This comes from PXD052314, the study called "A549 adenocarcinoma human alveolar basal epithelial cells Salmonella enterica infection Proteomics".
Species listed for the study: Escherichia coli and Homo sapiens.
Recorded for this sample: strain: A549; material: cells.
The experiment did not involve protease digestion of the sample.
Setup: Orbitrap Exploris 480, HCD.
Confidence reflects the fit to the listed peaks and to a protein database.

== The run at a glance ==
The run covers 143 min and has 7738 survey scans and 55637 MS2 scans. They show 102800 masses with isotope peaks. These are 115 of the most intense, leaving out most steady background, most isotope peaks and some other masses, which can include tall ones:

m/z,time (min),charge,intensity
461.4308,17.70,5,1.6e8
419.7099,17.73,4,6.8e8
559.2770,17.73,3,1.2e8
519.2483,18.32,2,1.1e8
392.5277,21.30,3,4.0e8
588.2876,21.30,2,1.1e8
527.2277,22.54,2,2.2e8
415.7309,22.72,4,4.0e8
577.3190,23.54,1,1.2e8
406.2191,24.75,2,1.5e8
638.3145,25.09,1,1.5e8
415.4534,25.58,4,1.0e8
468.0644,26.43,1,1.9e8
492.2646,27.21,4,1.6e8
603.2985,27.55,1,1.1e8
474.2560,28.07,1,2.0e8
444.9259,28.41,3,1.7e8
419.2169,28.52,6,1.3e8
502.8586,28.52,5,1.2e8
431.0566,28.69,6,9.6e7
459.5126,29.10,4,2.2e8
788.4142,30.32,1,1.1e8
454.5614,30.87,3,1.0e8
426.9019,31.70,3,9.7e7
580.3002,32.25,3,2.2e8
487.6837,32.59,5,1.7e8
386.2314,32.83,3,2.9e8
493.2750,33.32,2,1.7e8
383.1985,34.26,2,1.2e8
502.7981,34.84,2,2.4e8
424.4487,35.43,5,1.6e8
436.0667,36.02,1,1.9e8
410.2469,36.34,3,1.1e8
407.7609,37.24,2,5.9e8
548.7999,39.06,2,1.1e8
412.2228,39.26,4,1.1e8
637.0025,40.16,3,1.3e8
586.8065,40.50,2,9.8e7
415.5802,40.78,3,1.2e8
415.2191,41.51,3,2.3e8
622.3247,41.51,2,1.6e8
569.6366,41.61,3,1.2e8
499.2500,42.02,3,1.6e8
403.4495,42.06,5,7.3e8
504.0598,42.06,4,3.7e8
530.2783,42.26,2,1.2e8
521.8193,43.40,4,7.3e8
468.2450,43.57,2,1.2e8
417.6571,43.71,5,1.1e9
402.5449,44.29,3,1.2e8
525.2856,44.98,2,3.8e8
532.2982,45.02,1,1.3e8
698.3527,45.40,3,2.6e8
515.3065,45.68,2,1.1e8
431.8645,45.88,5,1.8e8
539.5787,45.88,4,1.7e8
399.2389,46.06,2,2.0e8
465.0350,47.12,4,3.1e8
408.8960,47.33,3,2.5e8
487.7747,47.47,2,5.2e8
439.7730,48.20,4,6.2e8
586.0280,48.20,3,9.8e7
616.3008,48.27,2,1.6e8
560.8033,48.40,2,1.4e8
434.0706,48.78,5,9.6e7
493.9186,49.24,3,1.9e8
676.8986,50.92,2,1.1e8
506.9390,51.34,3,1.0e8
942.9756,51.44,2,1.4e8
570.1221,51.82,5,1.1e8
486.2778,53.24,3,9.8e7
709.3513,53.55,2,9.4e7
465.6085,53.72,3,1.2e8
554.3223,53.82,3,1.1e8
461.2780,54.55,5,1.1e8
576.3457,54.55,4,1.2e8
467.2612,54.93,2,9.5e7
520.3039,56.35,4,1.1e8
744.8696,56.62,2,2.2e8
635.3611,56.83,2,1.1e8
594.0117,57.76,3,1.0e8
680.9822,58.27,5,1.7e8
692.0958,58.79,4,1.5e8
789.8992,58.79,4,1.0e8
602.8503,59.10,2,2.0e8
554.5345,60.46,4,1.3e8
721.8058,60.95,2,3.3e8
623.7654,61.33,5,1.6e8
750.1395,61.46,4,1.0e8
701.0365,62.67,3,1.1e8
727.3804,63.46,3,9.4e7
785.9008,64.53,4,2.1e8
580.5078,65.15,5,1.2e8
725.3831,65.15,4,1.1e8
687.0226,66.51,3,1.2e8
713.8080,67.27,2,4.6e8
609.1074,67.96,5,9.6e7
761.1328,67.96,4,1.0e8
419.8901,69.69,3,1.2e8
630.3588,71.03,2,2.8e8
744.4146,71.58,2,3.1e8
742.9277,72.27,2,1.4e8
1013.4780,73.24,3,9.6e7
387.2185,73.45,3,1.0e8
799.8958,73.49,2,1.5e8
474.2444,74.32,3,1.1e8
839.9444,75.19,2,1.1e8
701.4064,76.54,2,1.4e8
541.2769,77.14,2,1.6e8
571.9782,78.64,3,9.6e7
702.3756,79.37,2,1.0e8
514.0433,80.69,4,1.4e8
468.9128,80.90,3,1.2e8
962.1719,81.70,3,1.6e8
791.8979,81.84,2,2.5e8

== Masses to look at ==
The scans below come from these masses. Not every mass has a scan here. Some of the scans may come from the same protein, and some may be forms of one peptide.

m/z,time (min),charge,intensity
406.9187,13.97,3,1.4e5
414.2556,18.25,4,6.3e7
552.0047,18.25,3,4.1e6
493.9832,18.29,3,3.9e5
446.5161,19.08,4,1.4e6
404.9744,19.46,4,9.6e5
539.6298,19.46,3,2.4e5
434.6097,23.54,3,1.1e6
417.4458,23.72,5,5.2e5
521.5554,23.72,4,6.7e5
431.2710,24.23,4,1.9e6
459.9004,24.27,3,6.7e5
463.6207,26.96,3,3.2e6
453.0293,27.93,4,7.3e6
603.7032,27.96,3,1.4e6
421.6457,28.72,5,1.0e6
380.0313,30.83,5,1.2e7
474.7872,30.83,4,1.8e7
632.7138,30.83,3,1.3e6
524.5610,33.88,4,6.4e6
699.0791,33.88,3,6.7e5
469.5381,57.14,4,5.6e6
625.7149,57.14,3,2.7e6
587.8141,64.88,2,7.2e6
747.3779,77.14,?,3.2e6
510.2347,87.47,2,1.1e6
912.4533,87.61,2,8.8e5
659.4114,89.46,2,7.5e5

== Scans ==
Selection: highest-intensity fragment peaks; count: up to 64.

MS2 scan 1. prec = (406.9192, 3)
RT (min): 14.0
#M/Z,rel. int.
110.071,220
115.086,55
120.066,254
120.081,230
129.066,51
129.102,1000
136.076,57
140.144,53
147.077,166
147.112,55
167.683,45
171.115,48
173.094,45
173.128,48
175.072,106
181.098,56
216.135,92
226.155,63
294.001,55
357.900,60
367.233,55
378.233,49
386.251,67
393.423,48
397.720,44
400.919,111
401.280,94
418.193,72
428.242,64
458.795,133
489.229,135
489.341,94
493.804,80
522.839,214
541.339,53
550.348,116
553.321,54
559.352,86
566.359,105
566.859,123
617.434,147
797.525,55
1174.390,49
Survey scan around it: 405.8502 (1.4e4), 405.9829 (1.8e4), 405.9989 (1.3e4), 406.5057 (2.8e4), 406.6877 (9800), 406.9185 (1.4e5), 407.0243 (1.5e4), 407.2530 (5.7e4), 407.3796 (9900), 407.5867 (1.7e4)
Fragment ions: y1 120.066, a2 147.077, b2 175.072, prec-H2O(3+) 400.919, y7(2+) 401.280, b4 418.193, y8(2+) 458.795, b5 489.229, y4 489.341, b9(2+) 493.804, y9(2+) 522.839, b10-H2O(2+) 541.339, b10(2+) 550.348, y10(2+) 566.359, y10(2+) iso1 566.859, y5 617.434
Plausible peptides: {"SSKDAIKKKLT": 0.99}

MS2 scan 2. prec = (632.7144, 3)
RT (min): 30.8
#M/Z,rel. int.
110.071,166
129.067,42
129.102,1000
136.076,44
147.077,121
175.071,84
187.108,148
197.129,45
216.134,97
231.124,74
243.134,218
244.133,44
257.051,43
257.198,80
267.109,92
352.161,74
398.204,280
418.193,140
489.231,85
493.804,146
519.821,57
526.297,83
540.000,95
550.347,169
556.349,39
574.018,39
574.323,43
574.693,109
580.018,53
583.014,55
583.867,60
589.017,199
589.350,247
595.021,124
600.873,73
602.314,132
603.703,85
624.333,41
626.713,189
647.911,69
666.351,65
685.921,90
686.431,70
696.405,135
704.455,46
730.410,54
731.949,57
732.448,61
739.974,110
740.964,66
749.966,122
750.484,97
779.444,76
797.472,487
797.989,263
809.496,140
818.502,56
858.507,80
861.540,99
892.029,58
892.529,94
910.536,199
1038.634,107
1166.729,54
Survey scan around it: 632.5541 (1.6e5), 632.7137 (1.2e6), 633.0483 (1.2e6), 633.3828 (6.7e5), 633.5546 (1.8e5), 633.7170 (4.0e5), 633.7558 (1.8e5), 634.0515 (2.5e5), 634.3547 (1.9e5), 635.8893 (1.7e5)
Relative to scan 1, the neutral mass is about 677.39 Da heavier. Recurring here: that scan's b2, b4, b5, b9(2+) and b10(2+). Moved by the same mass, divided by the ion's charge: that scan's y4 to 1166.729 (y10 here), y7(2+) to 739.974 (y13(2+) here), y9(2+) to 861.540 (y15(2+) here).
Fragment ions: imm(H) 110.071, a2 147.077, b2 175.071, int. SK 216.134, y2-H2O 243.134, int. KK 257.198, int. HE 267.109, y3 398.204, b4 418.193, b5 489.231, b9(2+) 493.804, y9(2+) 519.821, y4 526.297, b10(2+) 550.347, a6 574.323, y15(3+) 574.693, y10(2+) 583.867, b11(2+) 600.873, b6 602.314, y16(3+) 603.703, prec-H2O(3+) 626.713, y11(2+) 647.911, b13(2+) 685.921, y6 696.405, y12(2+) 704.455, b7 730.410, y13(2+) 739.974, b14-H2O(2+) 740.964, b14(2+) 749.966, y7-H2O 779.444, b15-H2O(2+) 809.496, b15(2+) 818.502, b8 858.507, y15(2+) 861.540, y8-H2O 892.529, y8 910.536, y9 1038.634, y10 1166.729
Plausible peptides: {"SSKDAIKKKLTGIKHEL": 0.99}

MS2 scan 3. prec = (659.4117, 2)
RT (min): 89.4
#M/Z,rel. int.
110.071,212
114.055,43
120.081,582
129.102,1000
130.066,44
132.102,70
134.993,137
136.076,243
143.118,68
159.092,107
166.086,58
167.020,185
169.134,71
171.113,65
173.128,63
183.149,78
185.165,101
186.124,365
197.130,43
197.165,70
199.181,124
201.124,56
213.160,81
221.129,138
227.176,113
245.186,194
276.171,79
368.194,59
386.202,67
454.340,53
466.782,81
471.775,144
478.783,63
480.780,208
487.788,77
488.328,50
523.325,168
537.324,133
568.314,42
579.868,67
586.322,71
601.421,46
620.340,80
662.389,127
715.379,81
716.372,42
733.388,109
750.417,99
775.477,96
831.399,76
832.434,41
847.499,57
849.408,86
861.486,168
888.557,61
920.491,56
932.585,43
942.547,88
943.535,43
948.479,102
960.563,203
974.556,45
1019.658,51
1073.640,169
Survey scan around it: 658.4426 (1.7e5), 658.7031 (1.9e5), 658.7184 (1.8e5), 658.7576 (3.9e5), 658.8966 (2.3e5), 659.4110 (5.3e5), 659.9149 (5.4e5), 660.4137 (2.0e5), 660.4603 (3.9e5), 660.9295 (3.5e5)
Fragment ions: b1 114.055, imm(F) 120.081, y1 132.102, y2-H2O 227.176, y2 245.186, b4-H2O 368.194, b4 386.202, int. KVIL 454.340, b9-H2O(2+) 471.775, b9(2+) 480.780, int. LFKV 488.328, b10(2+) 537.324, b6-H2O 568.314, b6 586.322, b7-H2O 715.379, b7-NH3 716.372, b7 733.388, b8 861.486, b9-H2O 942.547, b9-NH3 943.535, b9 960.563, y9 1019.658, b10 1073.640
Plausible peptides: {"(ac)-AGKSSLFKVILL": 0.99}

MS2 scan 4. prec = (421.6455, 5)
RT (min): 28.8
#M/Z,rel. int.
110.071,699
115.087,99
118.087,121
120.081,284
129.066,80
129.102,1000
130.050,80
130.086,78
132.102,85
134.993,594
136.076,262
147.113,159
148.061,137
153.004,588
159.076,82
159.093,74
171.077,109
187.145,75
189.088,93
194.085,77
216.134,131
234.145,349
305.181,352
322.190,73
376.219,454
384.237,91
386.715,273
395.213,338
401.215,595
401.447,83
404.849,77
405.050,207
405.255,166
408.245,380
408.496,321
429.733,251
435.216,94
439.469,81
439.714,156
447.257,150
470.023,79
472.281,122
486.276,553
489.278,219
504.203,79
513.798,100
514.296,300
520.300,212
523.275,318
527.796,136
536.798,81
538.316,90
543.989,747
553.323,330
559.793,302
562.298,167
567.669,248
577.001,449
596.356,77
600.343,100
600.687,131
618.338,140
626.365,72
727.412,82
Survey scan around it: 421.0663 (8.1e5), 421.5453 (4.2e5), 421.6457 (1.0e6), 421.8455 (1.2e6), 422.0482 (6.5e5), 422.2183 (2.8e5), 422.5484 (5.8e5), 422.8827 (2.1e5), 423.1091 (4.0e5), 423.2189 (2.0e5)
Fragment ions: no ion series assigned
Plausible peptides: no peptide assigned

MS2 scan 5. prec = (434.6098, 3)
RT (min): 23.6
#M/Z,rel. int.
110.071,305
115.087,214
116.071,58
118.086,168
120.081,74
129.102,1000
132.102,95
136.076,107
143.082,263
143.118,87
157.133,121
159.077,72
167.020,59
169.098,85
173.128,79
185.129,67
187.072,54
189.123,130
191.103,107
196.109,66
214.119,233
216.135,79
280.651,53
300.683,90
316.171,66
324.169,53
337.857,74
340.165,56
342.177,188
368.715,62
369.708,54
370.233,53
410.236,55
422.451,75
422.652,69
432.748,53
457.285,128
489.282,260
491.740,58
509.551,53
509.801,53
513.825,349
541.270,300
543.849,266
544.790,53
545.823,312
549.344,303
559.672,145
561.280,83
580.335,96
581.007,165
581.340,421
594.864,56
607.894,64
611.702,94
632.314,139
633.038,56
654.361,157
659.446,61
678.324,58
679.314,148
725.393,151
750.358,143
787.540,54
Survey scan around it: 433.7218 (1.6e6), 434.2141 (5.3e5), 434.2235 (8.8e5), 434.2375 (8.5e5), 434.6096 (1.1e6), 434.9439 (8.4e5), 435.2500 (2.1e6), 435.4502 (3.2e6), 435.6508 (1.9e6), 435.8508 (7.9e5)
Fragment ions: y1 132.102, y2 189.123, b2 216.135, y10(2+) 543.849, y11(2+) 607.894, y6 659.446, y7 787.540
Plausible peptides: {"SKDAIKKKLTGI": 0.90}

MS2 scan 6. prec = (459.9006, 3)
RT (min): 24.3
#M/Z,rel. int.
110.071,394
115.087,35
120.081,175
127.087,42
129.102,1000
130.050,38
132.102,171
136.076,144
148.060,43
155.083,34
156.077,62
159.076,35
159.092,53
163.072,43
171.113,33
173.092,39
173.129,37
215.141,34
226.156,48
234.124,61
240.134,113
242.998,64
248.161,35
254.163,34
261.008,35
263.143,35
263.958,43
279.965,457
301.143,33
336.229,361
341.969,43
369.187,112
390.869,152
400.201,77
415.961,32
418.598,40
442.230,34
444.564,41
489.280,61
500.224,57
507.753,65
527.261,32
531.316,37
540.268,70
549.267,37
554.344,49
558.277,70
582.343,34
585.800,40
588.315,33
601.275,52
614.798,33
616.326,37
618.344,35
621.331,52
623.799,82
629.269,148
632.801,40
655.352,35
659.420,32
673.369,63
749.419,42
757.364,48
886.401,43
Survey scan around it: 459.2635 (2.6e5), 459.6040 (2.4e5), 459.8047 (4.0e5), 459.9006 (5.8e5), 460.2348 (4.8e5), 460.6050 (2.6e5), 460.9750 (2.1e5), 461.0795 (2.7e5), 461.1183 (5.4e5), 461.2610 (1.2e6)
Fragment ions: y1 132.102, b2 254.163, y2 263.143, b3 369.187, b4 500.224, b8(2+) 507.753, b9-H2O(2+) 549.267, b9(2+) 558.277, a5 601.275, b10-H2O(2+) 614.798, y5 621.331, b10(2+) 623.799, b5 629.269, y6 749.419, b6 757.364, b7 886.401
Plausible peptides: {"PRDMEKEKTML": 0.99}

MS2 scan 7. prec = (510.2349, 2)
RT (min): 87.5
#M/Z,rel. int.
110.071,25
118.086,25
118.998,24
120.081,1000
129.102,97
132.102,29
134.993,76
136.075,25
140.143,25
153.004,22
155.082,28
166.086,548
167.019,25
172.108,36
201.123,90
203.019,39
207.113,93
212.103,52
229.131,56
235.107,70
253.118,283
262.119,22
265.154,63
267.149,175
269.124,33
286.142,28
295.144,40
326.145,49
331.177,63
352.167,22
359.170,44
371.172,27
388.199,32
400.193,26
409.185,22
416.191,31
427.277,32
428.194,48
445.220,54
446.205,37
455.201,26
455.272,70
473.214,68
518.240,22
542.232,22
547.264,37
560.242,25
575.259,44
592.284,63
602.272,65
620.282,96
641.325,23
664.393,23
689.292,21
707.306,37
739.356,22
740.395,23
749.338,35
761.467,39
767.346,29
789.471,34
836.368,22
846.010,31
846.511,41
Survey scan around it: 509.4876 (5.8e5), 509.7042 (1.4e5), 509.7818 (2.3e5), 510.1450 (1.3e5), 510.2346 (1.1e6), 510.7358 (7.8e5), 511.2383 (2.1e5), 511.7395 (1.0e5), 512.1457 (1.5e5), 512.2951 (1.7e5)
Fragment ions: imm(F) 120.081, int. GP 155.082, y1 166.086, int. GGP 212.103, y2-H2O 235.107, y2 253.118, int. FGG 262.119, a2 267.149, int. GGPG 269.124, b2 295.144, b3 352.167, int. FGGP 359.170, y3 400.193, b4 409.185, int. PGGFS 446.205, a7 592.284, b7-H2O 602.272, b7 620.282, y8-H2O 707.306, a8 739.356, b8-H2O 749.338, b8 767.346, b9-H2O 836.368
Plausible peptides: {"FFGGPGGFSF": 0.99}

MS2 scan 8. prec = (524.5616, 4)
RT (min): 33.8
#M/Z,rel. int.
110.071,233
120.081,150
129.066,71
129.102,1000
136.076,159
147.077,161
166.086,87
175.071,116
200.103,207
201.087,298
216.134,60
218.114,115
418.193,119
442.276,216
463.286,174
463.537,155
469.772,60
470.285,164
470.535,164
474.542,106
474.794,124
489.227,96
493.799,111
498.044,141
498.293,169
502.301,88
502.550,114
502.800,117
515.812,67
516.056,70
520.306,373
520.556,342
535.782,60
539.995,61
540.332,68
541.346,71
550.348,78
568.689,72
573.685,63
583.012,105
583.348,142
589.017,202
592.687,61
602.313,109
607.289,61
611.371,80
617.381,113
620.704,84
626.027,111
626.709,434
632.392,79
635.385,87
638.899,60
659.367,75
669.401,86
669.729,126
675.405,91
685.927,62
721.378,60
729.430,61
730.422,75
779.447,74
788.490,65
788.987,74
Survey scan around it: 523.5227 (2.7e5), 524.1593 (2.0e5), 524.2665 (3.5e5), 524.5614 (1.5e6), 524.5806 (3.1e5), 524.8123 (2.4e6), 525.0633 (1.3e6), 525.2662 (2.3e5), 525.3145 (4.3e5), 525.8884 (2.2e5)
Relative to scan 2, the neutral mass is about 199.10 Da heavier. Recurring here: that scan's b2, b4, b5, b6, b7, b9(2+), b10(2+) and b13(2+).
Fragment ions: imm(H) 110.071, a2 147.077, b2 175.071, y2-H2O 200.103, y2-NH3 201.087, y2 218.114, b4 418.193, b5 489.227, b9(2+) 493.799, y18(4+) 502.800, prec-NH3(4+) 520.306, prec-NH3(4+) iso1 520.556, b10-H2O(2+) 541.346, b10(2+) 550.348, b16(3+) 589.017, b6 602.313, b17(3+) 626.709, b18(3+) 669.401, b13(2+) 685.927, b7 730.422
Plausible peptides: {"SSKDAIKKKLTGIKHELQA": 0.99}

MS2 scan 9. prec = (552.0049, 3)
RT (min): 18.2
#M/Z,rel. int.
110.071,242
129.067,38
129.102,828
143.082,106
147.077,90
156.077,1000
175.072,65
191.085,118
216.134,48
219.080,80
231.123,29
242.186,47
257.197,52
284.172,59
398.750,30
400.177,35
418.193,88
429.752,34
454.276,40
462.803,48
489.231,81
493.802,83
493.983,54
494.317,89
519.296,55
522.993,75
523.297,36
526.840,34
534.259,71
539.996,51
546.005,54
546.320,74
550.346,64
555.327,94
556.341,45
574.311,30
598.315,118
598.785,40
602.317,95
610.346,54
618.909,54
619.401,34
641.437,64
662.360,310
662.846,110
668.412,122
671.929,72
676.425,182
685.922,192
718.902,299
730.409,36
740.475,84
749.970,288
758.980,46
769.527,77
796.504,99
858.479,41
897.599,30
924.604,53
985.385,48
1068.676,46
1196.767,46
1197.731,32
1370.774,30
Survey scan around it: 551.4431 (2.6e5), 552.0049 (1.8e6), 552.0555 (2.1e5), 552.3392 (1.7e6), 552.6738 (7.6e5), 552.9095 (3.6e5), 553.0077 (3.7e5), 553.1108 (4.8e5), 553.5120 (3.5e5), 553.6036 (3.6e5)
Against scan 2, this peptide measures about 242.13 Da lighter. The peaks in common include scan 2's b4, b5, b6, b7, b9(2+), b10(2+), b13(2+) and b14(2+). Shifted by that mass: that scan's y3 to 156.077 (y1 here), y4 to 284.172 (y2 here), y6 to 454.276 (y4 here), y8 to 668.412 (y6 here), y9 to 796.504 (y7 here).
Fragment ions: imm(H) 110.071, b3-H2O(2+) 143.082, a2 147.077, y1 156.077, b2 175.072, int. SK 216.134, int. IK 242.186, int. KK 257.197, y2 284.172, b4 418.193, b8(2+) 429.752, y4 454.276, y8(2+) 462.803, b5 489.231, b9(2+) 493.802, y13(3+) 493.983, y13(3+) iso1 494.317, y14(3+) 522.993, prec-H2O(3+) 546.005, b10(2+) 550.346, y5 555.327, b6 602.317, y11(2+) 618.909, y6 668.412, y12(2+) 676.425, b13(2+) 685.922, b7 730.409, y13(2+) 740.475, b14(2+) 749.970, y7 796.504, y8 924.604
Plausible peptides: {"SSKDAIKKKLTGIKH": 0.99}

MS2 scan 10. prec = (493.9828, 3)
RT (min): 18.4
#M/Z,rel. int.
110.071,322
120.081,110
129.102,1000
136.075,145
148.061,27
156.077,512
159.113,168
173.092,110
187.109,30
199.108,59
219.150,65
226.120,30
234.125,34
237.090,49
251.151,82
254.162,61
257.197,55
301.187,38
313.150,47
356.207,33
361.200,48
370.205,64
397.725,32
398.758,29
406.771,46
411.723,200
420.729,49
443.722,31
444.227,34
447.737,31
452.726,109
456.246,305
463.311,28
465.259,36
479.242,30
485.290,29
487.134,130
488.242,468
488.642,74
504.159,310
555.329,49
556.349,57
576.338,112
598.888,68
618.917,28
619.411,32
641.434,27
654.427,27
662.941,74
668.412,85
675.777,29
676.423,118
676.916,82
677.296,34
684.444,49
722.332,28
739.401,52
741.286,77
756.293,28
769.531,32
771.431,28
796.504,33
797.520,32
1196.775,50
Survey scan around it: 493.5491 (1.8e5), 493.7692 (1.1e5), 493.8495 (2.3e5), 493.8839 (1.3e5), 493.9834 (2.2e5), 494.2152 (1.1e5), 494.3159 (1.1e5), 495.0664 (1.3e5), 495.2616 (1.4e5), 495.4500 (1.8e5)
Against scan 9, the neutral mass is about 174.07 Da lighter. Shared peaks include that scan's y1, y5, y6, y7, y11(2+) and y12(2+). Moved by the same mass, divided by the ion's charge: that scan's b7 to 556.349 (b5 here), b9(2+) to 406.771 (b7(2+) here), b10(2+) to 463.311 (b8(2+) here), b13(2+) to 598.888 (b11(2+) here), b14(2+) to 662.941 (b12(2+) here).
Fragment ions: imm(H) 110.071, y1 156.077, b2-H2O 226.120, y7(2+) 398.758, b7(2+) 406.771, b8(2+) 463.311, y5 555.329, b5 556.349, b11(2+) 598.888, y11(2+) 618.917, b12-NH3(2+) 654.427, b12(2+) 662.941, y6 668.412, y12(2+) 676.423, b6 684.444, y7 796.504, b11 1196.775
Plausible peptides: {"KDAIKKKLTGIKH": 0.99}

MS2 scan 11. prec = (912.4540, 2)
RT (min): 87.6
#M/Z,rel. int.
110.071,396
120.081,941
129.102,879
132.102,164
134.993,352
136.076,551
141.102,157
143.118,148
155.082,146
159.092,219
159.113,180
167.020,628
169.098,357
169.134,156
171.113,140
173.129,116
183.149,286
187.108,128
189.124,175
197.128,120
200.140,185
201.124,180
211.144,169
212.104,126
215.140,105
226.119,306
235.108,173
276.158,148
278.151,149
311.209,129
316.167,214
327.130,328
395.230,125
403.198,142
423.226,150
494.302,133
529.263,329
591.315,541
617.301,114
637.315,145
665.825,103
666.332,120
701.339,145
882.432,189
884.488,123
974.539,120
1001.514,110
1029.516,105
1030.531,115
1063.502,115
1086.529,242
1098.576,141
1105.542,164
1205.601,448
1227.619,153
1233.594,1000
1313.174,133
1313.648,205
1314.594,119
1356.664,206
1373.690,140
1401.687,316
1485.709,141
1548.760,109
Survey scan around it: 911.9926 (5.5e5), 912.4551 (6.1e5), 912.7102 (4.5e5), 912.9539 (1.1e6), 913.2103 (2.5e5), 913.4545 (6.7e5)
Fragment ions: imm(F) 120.081, y1 132.102, y2-H2O 171.113, y2 189.124, b3 226.119, y3 276.158, int. FPA 316.167, int. PAFS 403.198, y4 423.226, y6 591.315, b11(2+) 617.301, b12(2+) 665.825, b12(2+) iso1 666.332, b13(2+) 701.339, b8 882.432, a9 1001.514, b9 1029.516, b10 1086.529, y10 1098.576, a11 1205.601, y11 1227.619, b11 1233.594, y12 1356.664, a13 1373.690, b13 1401.687, y13 1485.709, b14 1548.760
Plausible peptides: {"AGPLEEERFGFPAFSGI": 0.99}

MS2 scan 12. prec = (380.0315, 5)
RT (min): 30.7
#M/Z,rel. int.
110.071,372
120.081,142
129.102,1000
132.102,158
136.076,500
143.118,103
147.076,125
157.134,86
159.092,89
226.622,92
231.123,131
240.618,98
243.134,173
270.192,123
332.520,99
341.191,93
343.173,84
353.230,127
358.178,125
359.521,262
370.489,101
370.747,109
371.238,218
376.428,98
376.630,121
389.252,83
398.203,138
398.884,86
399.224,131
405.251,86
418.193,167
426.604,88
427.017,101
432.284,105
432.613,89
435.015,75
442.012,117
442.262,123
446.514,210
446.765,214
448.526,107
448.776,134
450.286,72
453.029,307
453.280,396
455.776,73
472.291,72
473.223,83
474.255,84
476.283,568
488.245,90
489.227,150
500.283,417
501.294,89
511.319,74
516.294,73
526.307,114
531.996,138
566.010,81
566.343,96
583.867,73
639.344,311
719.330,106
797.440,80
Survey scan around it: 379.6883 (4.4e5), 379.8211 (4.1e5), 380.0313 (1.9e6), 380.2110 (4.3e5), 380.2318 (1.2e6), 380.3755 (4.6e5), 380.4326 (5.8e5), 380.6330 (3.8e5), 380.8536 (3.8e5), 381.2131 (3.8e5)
Same neutral mass as scan 2, at another charge and at about the same time. Shared peaks include that scan's b4, b5, y3, y4 and y10(2+).
Fragment ions: imm(H) 110.071, y1 132.102, a2 147.076, y2-H2O 243.134, prec-H2O(5+) 376.428, prec-NH3(5+) 376.630, y3 398.203, y7(2+) 399.224, b4 418.193, y11(3+) 432.284, y8-H2O(2+) 446.765, y8(2+) 455.776, b5 489.227, y4 526.307, y14(3+) 531.996, y10(2+) 583.867, y7 797.440
Plausible peptides: {"SSKDAIKKKLTGIKHEL": 0.99}

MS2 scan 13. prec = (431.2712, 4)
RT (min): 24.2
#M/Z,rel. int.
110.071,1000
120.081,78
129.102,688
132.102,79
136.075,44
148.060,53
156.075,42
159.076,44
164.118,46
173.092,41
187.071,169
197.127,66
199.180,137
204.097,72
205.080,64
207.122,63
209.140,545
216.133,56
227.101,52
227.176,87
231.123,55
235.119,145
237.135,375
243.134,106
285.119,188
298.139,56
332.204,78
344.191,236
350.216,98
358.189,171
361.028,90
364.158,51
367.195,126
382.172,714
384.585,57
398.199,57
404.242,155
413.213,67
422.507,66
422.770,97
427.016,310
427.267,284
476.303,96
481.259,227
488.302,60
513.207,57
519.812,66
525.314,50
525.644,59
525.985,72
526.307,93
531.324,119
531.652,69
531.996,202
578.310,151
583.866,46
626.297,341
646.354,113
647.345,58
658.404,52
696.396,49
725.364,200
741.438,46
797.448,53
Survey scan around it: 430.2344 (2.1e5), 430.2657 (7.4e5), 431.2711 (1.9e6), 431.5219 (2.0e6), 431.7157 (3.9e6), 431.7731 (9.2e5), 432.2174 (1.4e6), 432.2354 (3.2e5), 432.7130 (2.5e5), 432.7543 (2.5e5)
Compared with scan 12, the neutral mass is about 174.07 Da lighter. The peaks in common include scan 12's y1, y3, y4, y7, y10(2+) and y14(3+).
Fragment ions: imm(H) 110.071, y1 132.102, a2 216.133, b2-NH3 227.101, y2-H2O 243.134, b3-NH3 298.139, y3 398.199, prec-NH3(4+) 427.016, prec-NH3(4+) iso1 427.267, y9(2+) 519.812, y4 526.307, y14(3+) 531.996, y10(2+) 583.866, y6 696.396, y7 797.448
Plausible peptides: {"KDAIKKKLTGIKHEL": 0.99}

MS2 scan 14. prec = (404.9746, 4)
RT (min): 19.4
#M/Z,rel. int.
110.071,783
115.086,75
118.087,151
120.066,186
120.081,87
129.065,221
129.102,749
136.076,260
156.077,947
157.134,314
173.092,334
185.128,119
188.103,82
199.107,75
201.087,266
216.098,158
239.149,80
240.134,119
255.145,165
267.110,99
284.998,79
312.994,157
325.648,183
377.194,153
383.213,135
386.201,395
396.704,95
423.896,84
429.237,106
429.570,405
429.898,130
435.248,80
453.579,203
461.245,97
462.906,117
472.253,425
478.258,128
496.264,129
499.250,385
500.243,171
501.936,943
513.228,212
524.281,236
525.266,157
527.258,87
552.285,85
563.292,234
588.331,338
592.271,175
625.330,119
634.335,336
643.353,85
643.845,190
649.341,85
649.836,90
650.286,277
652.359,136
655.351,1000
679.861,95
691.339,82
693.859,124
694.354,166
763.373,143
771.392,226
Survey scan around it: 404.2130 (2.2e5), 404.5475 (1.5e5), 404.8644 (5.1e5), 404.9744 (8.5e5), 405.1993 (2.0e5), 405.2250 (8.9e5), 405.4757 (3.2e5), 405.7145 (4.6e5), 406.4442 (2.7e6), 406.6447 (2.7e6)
Fragment ions: imm(H) 110.071, y1 118.087, a2 157.134, b2 185.128, y2 255.145, y5(2+) 325.648, int. EQK 386.201, y11(3+) 435.248, y12(3+) 478.258, y13(3+) 501.936, y4 513.228, y9(2+) 524.281, y10(2+) 588.331, y11-H2O(2+) 643.353, y11-NH3(2+) 643.845, y5 650.286, y11(2+) 652.359, y6 763.373
Plausible peptides: {"LAEQKGKVLHEEHV": 0.99}

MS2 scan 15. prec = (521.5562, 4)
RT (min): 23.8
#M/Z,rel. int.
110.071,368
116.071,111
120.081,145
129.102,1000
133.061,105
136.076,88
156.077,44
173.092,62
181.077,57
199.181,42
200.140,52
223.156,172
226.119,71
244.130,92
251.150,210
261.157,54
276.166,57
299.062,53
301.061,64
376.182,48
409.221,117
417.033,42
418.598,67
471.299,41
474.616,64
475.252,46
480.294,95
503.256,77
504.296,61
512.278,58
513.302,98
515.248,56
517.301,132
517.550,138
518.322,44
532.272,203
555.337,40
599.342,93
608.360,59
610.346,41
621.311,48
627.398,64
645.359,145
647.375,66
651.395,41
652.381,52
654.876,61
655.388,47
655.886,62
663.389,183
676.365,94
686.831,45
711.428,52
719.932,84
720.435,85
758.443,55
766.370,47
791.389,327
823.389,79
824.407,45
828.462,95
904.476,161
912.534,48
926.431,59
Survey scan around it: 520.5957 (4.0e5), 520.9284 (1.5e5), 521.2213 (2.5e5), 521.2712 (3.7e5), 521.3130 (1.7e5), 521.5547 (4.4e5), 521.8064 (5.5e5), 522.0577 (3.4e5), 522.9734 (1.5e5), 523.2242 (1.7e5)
Fragment ions: b2(2+) 129.102, y1 133.061, imm(Y) 136.076, y2-NH3 244.130, y2 261.157, y3 376.182, y4 475.252, b11(3+) 480.294, y5-NH3 515.248, prec-NH3(4+) 517.301, prec-NH3(4+) iso1 517.550, y5 532.272, b9(2+) 599.342, b15(3+) 608.360, y6 645.359, y16(3+) 652.381, b10-NH3(2+) 654.876, b10(2+) 663.389, b11(2+) 719.932, b11(2+) iso1 720.435, y7 758.443
Plausible peptides: {"KKSKRKDYYKILGVDKN": 0.99}

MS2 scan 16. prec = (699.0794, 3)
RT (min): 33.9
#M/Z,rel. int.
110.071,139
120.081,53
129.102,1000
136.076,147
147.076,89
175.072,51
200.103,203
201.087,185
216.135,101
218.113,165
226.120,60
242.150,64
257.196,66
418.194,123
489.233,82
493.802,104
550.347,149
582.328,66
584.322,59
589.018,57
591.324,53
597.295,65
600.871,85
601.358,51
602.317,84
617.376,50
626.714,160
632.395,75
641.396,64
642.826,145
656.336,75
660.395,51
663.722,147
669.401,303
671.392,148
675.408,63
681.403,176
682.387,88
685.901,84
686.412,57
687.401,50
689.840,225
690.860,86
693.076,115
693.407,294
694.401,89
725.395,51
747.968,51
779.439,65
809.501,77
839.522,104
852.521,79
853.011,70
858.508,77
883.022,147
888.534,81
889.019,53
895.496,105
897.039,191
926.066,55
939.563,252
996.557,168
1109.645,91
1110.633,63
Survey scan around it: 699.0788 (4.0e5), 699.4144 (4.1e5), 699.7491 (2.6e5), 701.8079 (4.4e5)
Same neutral mass as scan 8, at another charge and at about the same time. Recurring here: that scan's b2, b4, b5, b6, b9(2+), b10(2+) and y2.
Fragment ions: imm(H) 110.071, a2 147.076, b2 175.072, y2-H2O 200.103, y2-NH3 201.087, int. SK 216.135, y2 218.113, int. LQ 242.150, int. KK 257.196, b4 418.194, b5 489.233, b9(2+) 493.802, b10(2+) 550.347, y5 597.295, b11(2+) 600.871, b6 602.317, prec-H2O(3+) 693.076, prec-NH3(3+) 693.407, y6 725.395, b15-H2O(2+) 809.501, y15(2+) 839.522, b8 858.508, b16(2+) 883.022, y16-NH3(2+) 888.534, y8 895.496, y16(2+) 897.039, b17(2+) 939.563, y9 996.557, y10 1109.645
Plausible peptides: {"SSKDAIKKKLTGIKHELQA": 0.99}

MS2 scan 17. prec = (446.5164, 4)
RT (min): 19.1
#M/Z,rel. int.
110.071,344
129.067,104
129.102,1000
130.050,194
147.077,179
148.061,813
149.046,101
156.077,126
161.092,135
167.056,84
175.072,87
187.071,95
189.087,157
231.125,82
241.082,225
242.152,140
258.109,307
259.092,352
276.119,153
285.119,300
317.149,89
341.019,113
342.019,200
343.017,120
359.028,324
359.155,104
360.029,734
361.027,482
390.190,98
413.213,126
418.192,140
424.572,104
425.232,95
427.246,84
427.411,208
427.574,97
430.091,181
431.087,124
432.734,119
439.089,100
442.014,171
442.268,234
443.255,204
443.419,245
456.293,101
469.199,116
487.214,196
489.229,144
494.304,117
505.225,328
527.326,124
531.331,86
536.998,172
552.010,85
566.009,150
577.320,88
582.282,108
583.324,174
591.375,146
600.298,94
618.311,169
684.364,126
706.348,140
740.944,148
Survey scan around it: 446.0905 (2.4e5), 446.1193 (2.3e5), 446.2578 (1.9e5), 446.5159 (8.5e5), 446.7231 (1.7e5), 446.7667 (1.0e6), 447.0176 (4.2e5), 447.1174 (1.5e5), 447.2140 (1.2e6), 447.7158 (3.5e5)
Relative to scan 12, the neutral mass is about 113.08 Da lighter. Recurring here: scan 12's b4 and b5. Shifted by that mass, divided by the ion's charge: that scan's y3 to 285.119 (y2 here), y4 to 413.213 (y3 here), y7 to 684.364 (y6 here), y10(2+) to 527.326 (y9(2+) here), y14(3+) to 494.304 (y13(3+) here).
Fragment ions: imm(H) 110.071, y1-H2O 130.050, a2 147.077, y1 148.061, b2 175.072, y2 285.119, y3 413.213, b4 418.192, prec-H2O(4+) 442.014, prec-NH3(4+) 442.268, b5 489.229, y13(3+) 494.304, y9(2+) 527.326, y14(3+) 536.998, y15(3+) 566.009, y5 583.324, y10(2+) 591.375, y6 684.364, y13(2+) 740.944
Plausible peptides: {"SSKDAIKKKLTGIKHE": 0.99}

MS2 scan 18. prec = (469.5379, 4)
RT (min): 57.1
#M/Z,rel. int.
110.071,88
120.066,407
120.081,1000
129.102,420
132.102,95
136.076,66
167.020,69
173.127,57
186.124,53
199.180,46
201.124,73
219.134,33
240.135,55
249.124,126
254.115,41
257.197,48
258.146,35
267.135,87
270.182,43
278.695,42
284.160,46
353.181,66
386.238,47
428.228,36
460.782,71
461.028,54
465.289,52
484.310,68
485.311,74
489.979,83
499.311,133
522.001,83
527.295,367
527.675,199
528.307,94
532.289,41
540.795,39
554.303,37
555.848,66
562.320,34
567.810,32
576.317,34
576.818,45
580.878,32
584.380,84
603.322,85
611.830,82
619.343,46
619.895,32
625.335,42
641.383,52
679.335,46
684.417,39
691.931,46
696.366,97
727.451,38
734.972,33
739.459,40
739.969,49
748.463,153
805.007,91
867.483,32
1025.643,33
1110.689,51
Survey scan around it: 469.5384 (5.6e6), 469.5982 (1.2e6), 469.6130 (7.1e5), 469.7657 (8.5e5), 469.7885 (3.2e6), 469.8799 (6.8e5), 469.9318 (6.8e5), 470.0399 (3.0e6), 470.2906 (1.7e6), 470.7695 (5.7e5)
Fragment ions: y1 120.066, imm(F) 120.081, b2(2+) 129.102, int. SL-CO 173.127, int. GK 186.124, int. SL 201.124, int. KE-H2O 240.135, y2-H2O 249.124, b2 257.197, int. KE 258.146, y2 267.135, b3 386.238, b4 485.311, b9(2+) 499.311, b10(2+) 555.848, y5-H2O 562.320, b5 584.380, y6-H2O 619.343, b11(2+) 619.895, b13(2+) 691.931, b14-H2O(2+) 739.459, b14(2+) 748.463, b15(2+) 805.007, b8-NH3 867.483, b10 1110.689
Plausible peptides: {"KKEVVGKDLLKGSLLFT": 0.99}

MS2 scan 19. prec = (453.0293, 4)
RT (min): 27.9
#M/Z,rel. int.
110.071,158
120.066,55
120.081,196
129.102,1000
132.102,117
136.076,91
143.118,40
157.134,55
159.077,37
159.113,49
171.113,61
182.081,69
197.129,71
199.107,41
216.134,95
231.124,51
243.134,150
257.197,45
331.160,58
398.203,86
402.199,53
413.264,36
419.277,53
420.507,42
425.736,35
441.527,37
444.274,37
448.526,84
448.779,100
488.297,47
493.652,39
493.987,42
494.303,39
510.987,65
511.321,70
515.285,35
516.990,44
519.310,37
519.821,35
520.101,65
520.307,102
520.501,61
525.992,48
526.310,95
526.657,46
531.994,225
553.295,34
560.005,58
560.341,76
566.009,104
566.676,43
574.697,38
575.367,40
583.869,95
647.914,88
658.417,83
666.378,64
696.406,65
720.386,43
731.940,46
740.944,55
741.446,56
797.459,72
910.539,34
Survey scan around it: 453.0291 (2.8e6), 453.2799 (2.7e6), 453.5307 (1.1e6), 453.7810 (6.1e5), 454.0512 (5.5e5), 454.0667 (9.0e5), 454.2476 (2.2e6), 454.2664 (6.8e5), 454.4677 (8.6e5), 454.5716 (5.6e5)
Relative to scan 13, the neutral mass is about 87.03 Da heavier. The peaks in common include that scan's y1, y3, y6, y7, y9(2+), y10(2+) and y14(3+).
Fragment ions: imm(H) 110.071, y1 132.102, b2-NH3 199.107, b2 216.134, y2-H2O 243.134, b3 331.160, y3 398.203, b4 402.199, prec-H2O(4+) 448.526, prec-NH3(4+) 448.779, y13(3+) 493.652, y13(3+) iso1 493.987, b5 515.285, b14(3+) 516.990, y9(2+) 519.821, y14(3+) 531.994, b15(3+) 560.005, b15(3+) iso1 560.341, y15(3+) 574.697, y10(2+) 583.869, y11(2+) 647.914, y6 696.406, y7 797.459, y8 910.539
Plausible peptides: {"SKDAIKKKLTGIKHEL": 0.99}

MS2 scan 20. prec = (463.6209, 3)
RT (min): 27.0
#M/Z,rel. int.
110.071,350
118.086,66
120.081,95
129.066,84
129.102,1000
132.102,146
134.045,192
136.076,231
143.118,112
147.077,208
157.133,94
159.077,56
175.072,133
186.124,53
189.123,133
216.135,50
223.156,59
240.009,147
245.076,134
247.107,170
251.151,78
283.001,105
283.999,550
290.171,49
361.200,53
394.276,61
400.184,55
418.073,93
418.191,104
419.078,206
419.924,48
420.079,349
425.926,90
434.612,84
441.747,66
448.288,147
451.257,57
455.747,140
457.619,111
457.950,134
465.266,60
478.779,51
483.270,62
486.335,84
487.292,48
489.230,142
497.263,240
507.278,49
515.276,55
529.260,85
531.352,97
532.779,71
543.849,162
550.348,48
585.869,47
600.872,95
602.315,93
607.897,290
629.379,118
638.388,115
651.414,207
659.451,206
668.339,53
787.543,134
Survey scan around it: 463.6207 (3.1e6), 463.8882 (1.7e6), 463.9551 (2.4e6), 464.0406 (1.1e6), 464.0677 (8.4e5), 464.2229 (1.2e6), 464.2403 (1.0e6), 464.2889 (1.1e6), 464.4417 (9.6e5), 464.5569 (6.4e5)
Compared with scan 5, the neutral mass is about 87.03 Da heavier. Recurring here: scan 5's y1, y2, y6, y7, y10(2+) and y11(2+).
Fragment ions: y1 132.102, a2 147.077, b2 175.072, y2 189.123, y3 290.171, y7(2+) 394.276, b4-H2O 400.184, b4 418.191, y12(3+) 434.612, prec-H2O(3+) 457.619, prec-NH3(3+) 457.950, y9(2+) 486.335, b5 489.230, y5 531.352, y10(2+) 543.849, b10(2+) 550.348, b11(2+) 600.872, b6 602.315, y11(2+) 607.897, b12(2+) 629.379, y12(2+) 651.414, y6 659.451, y7 787.543
Plausible peptides: {"SSKDAIKKKLTGI": 0.99}

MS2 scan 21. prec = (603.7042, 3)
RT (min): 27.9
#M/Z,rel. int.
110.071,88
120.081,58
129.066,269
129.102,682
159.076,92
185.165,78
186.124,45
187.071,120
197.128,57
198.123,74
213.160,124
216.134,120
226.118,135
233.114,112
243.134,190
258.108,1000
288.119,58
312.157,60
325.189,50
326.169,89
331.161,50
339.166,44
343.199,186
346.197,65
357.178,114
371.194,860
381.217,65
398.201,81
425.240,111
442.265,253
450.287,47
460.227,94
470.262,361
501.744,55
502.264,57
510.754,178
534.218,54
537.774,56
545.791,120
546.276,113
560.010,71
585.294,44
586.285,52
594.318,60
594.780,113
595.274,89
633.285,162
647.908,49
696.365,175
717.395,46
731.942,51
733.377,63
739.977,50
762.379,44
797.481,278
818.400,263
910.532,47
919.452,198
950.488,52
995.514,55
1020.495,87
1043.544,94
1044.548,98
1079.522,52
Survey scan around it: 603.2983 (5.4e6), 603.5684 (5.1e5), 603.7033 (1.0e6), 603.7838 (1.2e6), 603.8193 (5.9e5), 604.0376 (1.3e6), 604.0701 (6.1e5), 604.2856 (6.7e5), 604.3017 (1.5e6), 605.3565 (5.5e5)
Same neutral mass as scan 19, in a different charge state and at about the same time. The peaks in common include that scan's b2, b3, y3, y8 and y11(2+).
Fragment ions: imm(H) 110.071, b2-H2O 198.123, b2 216.134, y2-H2O 243.134, b3 331.161, y3 398.201, b8(2+) 450.287, y11(2+) 647.908, y13(2+) 739.977, y14(2+) 797.481, y8 910.532
Plausible peptides: {"SKDAIKKKLTGIKHEL": 0.90}

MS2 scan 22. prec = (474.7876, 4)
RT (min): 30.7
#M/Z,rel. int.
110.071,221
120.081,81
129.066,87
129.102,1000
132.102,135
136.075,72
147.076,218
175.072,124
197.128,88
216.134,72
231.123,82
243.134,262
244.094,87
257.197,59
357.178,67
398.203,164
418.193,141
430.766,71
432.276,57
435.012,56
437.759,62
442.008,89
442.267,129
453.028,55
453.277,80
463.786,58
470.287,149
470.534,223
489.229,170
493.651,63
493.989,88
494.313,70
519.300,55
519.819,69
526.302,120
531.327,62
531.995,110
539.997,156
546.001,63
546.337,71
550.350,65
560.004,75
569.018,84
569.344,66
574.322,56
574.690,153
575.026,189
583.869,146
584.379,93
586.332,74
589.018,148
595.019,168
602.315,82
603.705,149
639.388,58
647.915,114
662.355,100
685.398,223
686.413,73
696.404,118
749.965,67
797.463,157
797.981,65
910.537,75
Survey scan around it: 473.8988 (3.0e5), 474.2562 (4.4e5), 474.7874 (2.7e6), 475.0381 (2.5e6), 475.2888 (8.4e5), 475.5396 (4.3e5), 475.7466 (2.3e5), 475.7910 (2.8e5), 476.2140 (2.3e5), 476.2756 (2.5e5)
The same neutral mass as scan 2, at another charge and at about the same time. The peaks in common include that scan's y4, y6, y8, y9(2+), y10(2+), y11(2+), y15(3+) and y16(3+).
Fragment ions: imm(H) 110.071, y1 132.102, a2 147.076, b2 175.072, int. SK 216.134, y2-H2O 243.134, int. KK 257.197, y3 398.203, b4 418.193, y11(3+) 432.276, y16(4+) 453.028, y16(4+) iso1 453.277, prec-H2O(4+) 470.287, prec-NH3(4+) 470.534, b5 489.229, y13(3+) 493.651, y13(3+) iso1 493.989, y9(2+) 519.819, y4 526.302, y14(3+) 531.995, b15(3+) 546.001, b15(3+) iso1 546.337, b10(2+) 550.350, a6 574.322, y15(3+) 574.690, y15(3+) iso1 575.026, y10(2+) 583.869, b16(3+) 589.018, b6 602.315, y16(3+) 603.705, y5 639.388, y11(2+) 647.915, y6 696.404, b14(2+) 749.965, y8 910.537
Plausible peptides: {"SSKDAIKKKLTGIKHEL": 0.99}

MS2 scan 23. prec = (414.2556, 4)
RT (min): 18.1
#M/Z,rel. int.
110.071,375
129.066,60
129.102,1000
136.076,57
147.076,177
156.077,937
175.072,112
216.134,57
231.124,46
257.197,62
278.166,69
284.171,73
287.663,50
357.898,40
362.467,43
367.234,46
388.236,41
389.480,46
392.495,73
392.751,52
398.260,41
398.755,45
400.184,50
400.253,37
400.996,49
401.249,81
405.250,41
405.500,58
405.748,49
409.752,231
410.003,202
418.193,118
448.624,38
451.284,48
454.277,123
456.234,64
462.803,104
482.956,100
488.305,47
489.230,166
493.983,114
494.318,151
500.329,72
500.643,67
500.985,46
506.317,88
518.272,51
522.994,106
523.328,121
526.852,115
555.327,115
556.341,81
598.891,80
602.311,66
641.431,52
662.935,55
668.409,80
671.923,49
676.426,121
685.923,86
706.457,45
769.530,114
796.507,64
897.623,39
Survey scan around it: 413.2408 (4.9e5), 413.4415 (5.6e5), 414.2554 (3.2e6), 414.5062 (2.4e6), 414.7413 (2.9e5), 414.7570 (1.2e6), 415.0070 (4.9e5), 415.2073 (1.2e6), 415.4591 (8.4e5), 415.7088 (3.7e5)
Same neutral mass as scan 9, at another charge and at about the same time. The peaks in common include scan 9's y4, y5, y6, y7, y8(2+), y12(2+), y13(3+) and y14(3+).
Fragment ions: imm(H) 110.071, a2 147.076, y1 156.077, b2 175.072, int. SK 216.134, int. KK 257.197, y5(2+) 278.166, y2 284.171, b10(3+) 367.234, y14(4+) 392.495, y7(2+) 398.755, b4-H2O 400.184, int. KLTG 400.253, prec-H2O(4+) 409.752, prec-NH3(4+) 410.003, b4 418.193, y12(3+) 451.284, y4 454.277, y8(2+) 462.803, b5 489.230, y13(3+) 493.983, y13(3+) iso1 494.318, y14(3+) 522.994, y14(3+) iso1 523.328, y9(2+) 526.852, y5 555.327, b6 602.311, y6 668.409, y12(2+) 676.426, b13(2+) 685.923, y7 796.507
Plausible peptides: {"SSKDAIKKKLTGIKH": 0.99}

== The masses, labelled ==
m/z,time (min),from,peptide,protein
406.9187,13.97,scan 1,SSKDAIKKKLT,CFL1
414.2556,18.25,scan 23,SSKDAIKKKLTGIKH,CFL1
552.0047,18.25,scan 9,SSKDAIKKKLTGIKH,CFL1
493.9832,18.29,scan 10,KDAIKKKLTGIKH,CFL1
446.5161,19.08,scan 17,SSKDAIKKKLTGIKHE,CFL1
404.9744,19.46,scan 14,LAEQKGKVLHEEHV,BLVRA
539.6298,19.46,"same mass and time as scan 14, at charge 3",LAEQKGKVLHEEHV,BLVRA
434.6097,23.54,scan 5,SKDAIKKKLTGI,CFL1
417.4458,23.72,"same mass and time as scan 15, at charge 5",KKSKRKDYYKILGVDKN,DNAJC7
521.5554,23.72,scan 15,KKSKRKDYYKILGVDKN,DNAJC7
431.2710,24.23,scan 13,KDAIKKKLTGIKHEL,CFL1
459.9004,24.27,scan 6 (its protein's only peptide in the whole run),PRDMEKEKTML,BID (rests on one peptide)
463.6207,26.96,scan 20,SSKDAIKKKLTGI,CFL1
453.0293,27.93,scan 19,SKDAIKKKLTGIKHEL,CFL1
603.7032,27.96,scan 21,SKDAIKKKLTGIKHEL,CFL1
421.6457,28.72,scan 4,unassigned,-
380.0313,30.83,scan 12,SSKDAIKKKLTGIKHEL,CFL1
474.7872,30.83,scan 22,SSKDAIKKKLTGIKHEL,CFL1
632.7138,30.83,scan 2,SSKDAIKKKLTGIKHEL,CFL1
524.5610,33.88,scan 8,SSKDAIKKKLTGIKHELQA,CFL1
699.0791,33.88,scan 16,SSKDAIKKKLTGIKHELQA,CFL1
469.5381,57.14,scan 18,KKEVVGKDLLKGSLLFT,BLVRA
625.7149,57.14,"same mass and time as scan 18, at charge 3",KKEVVGKDLLKGSLLFT,BLVRA
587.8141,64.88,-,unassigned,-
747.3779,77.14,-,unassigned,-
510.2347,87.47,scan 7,FFGGPGGFSF,DNAJC7
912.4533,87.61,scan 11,AGPLEEERFGFPAFSGI,BLVRA
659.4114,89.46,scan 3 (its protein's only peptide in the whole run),(ac)-AGKSSLFKVILL,RAB9A (rests on one peptide)

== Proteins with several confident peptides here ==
- Scans 1, 2, 5, 8, 9, 10, 12, 13, 16, 17, 19, 20, 21, 22 and 23: 10 peptides of Cofilin-1 (CFL1, P23528). These scans cover residues 119-137 of its 166 residues.
- Scans 7 and 15: 2 peptides of DnaJ homolog subfamily C member 7 (DNAJC7, Q99615). These scans cover residues 375-391 and 472-481 of its 494 residues.
- Scans 11, 14 and 18: 3 peptides of Biliverdin reductase A (BLVRA, P53004). These scans cover residues 113-126 and 137-170 of its 296 residues.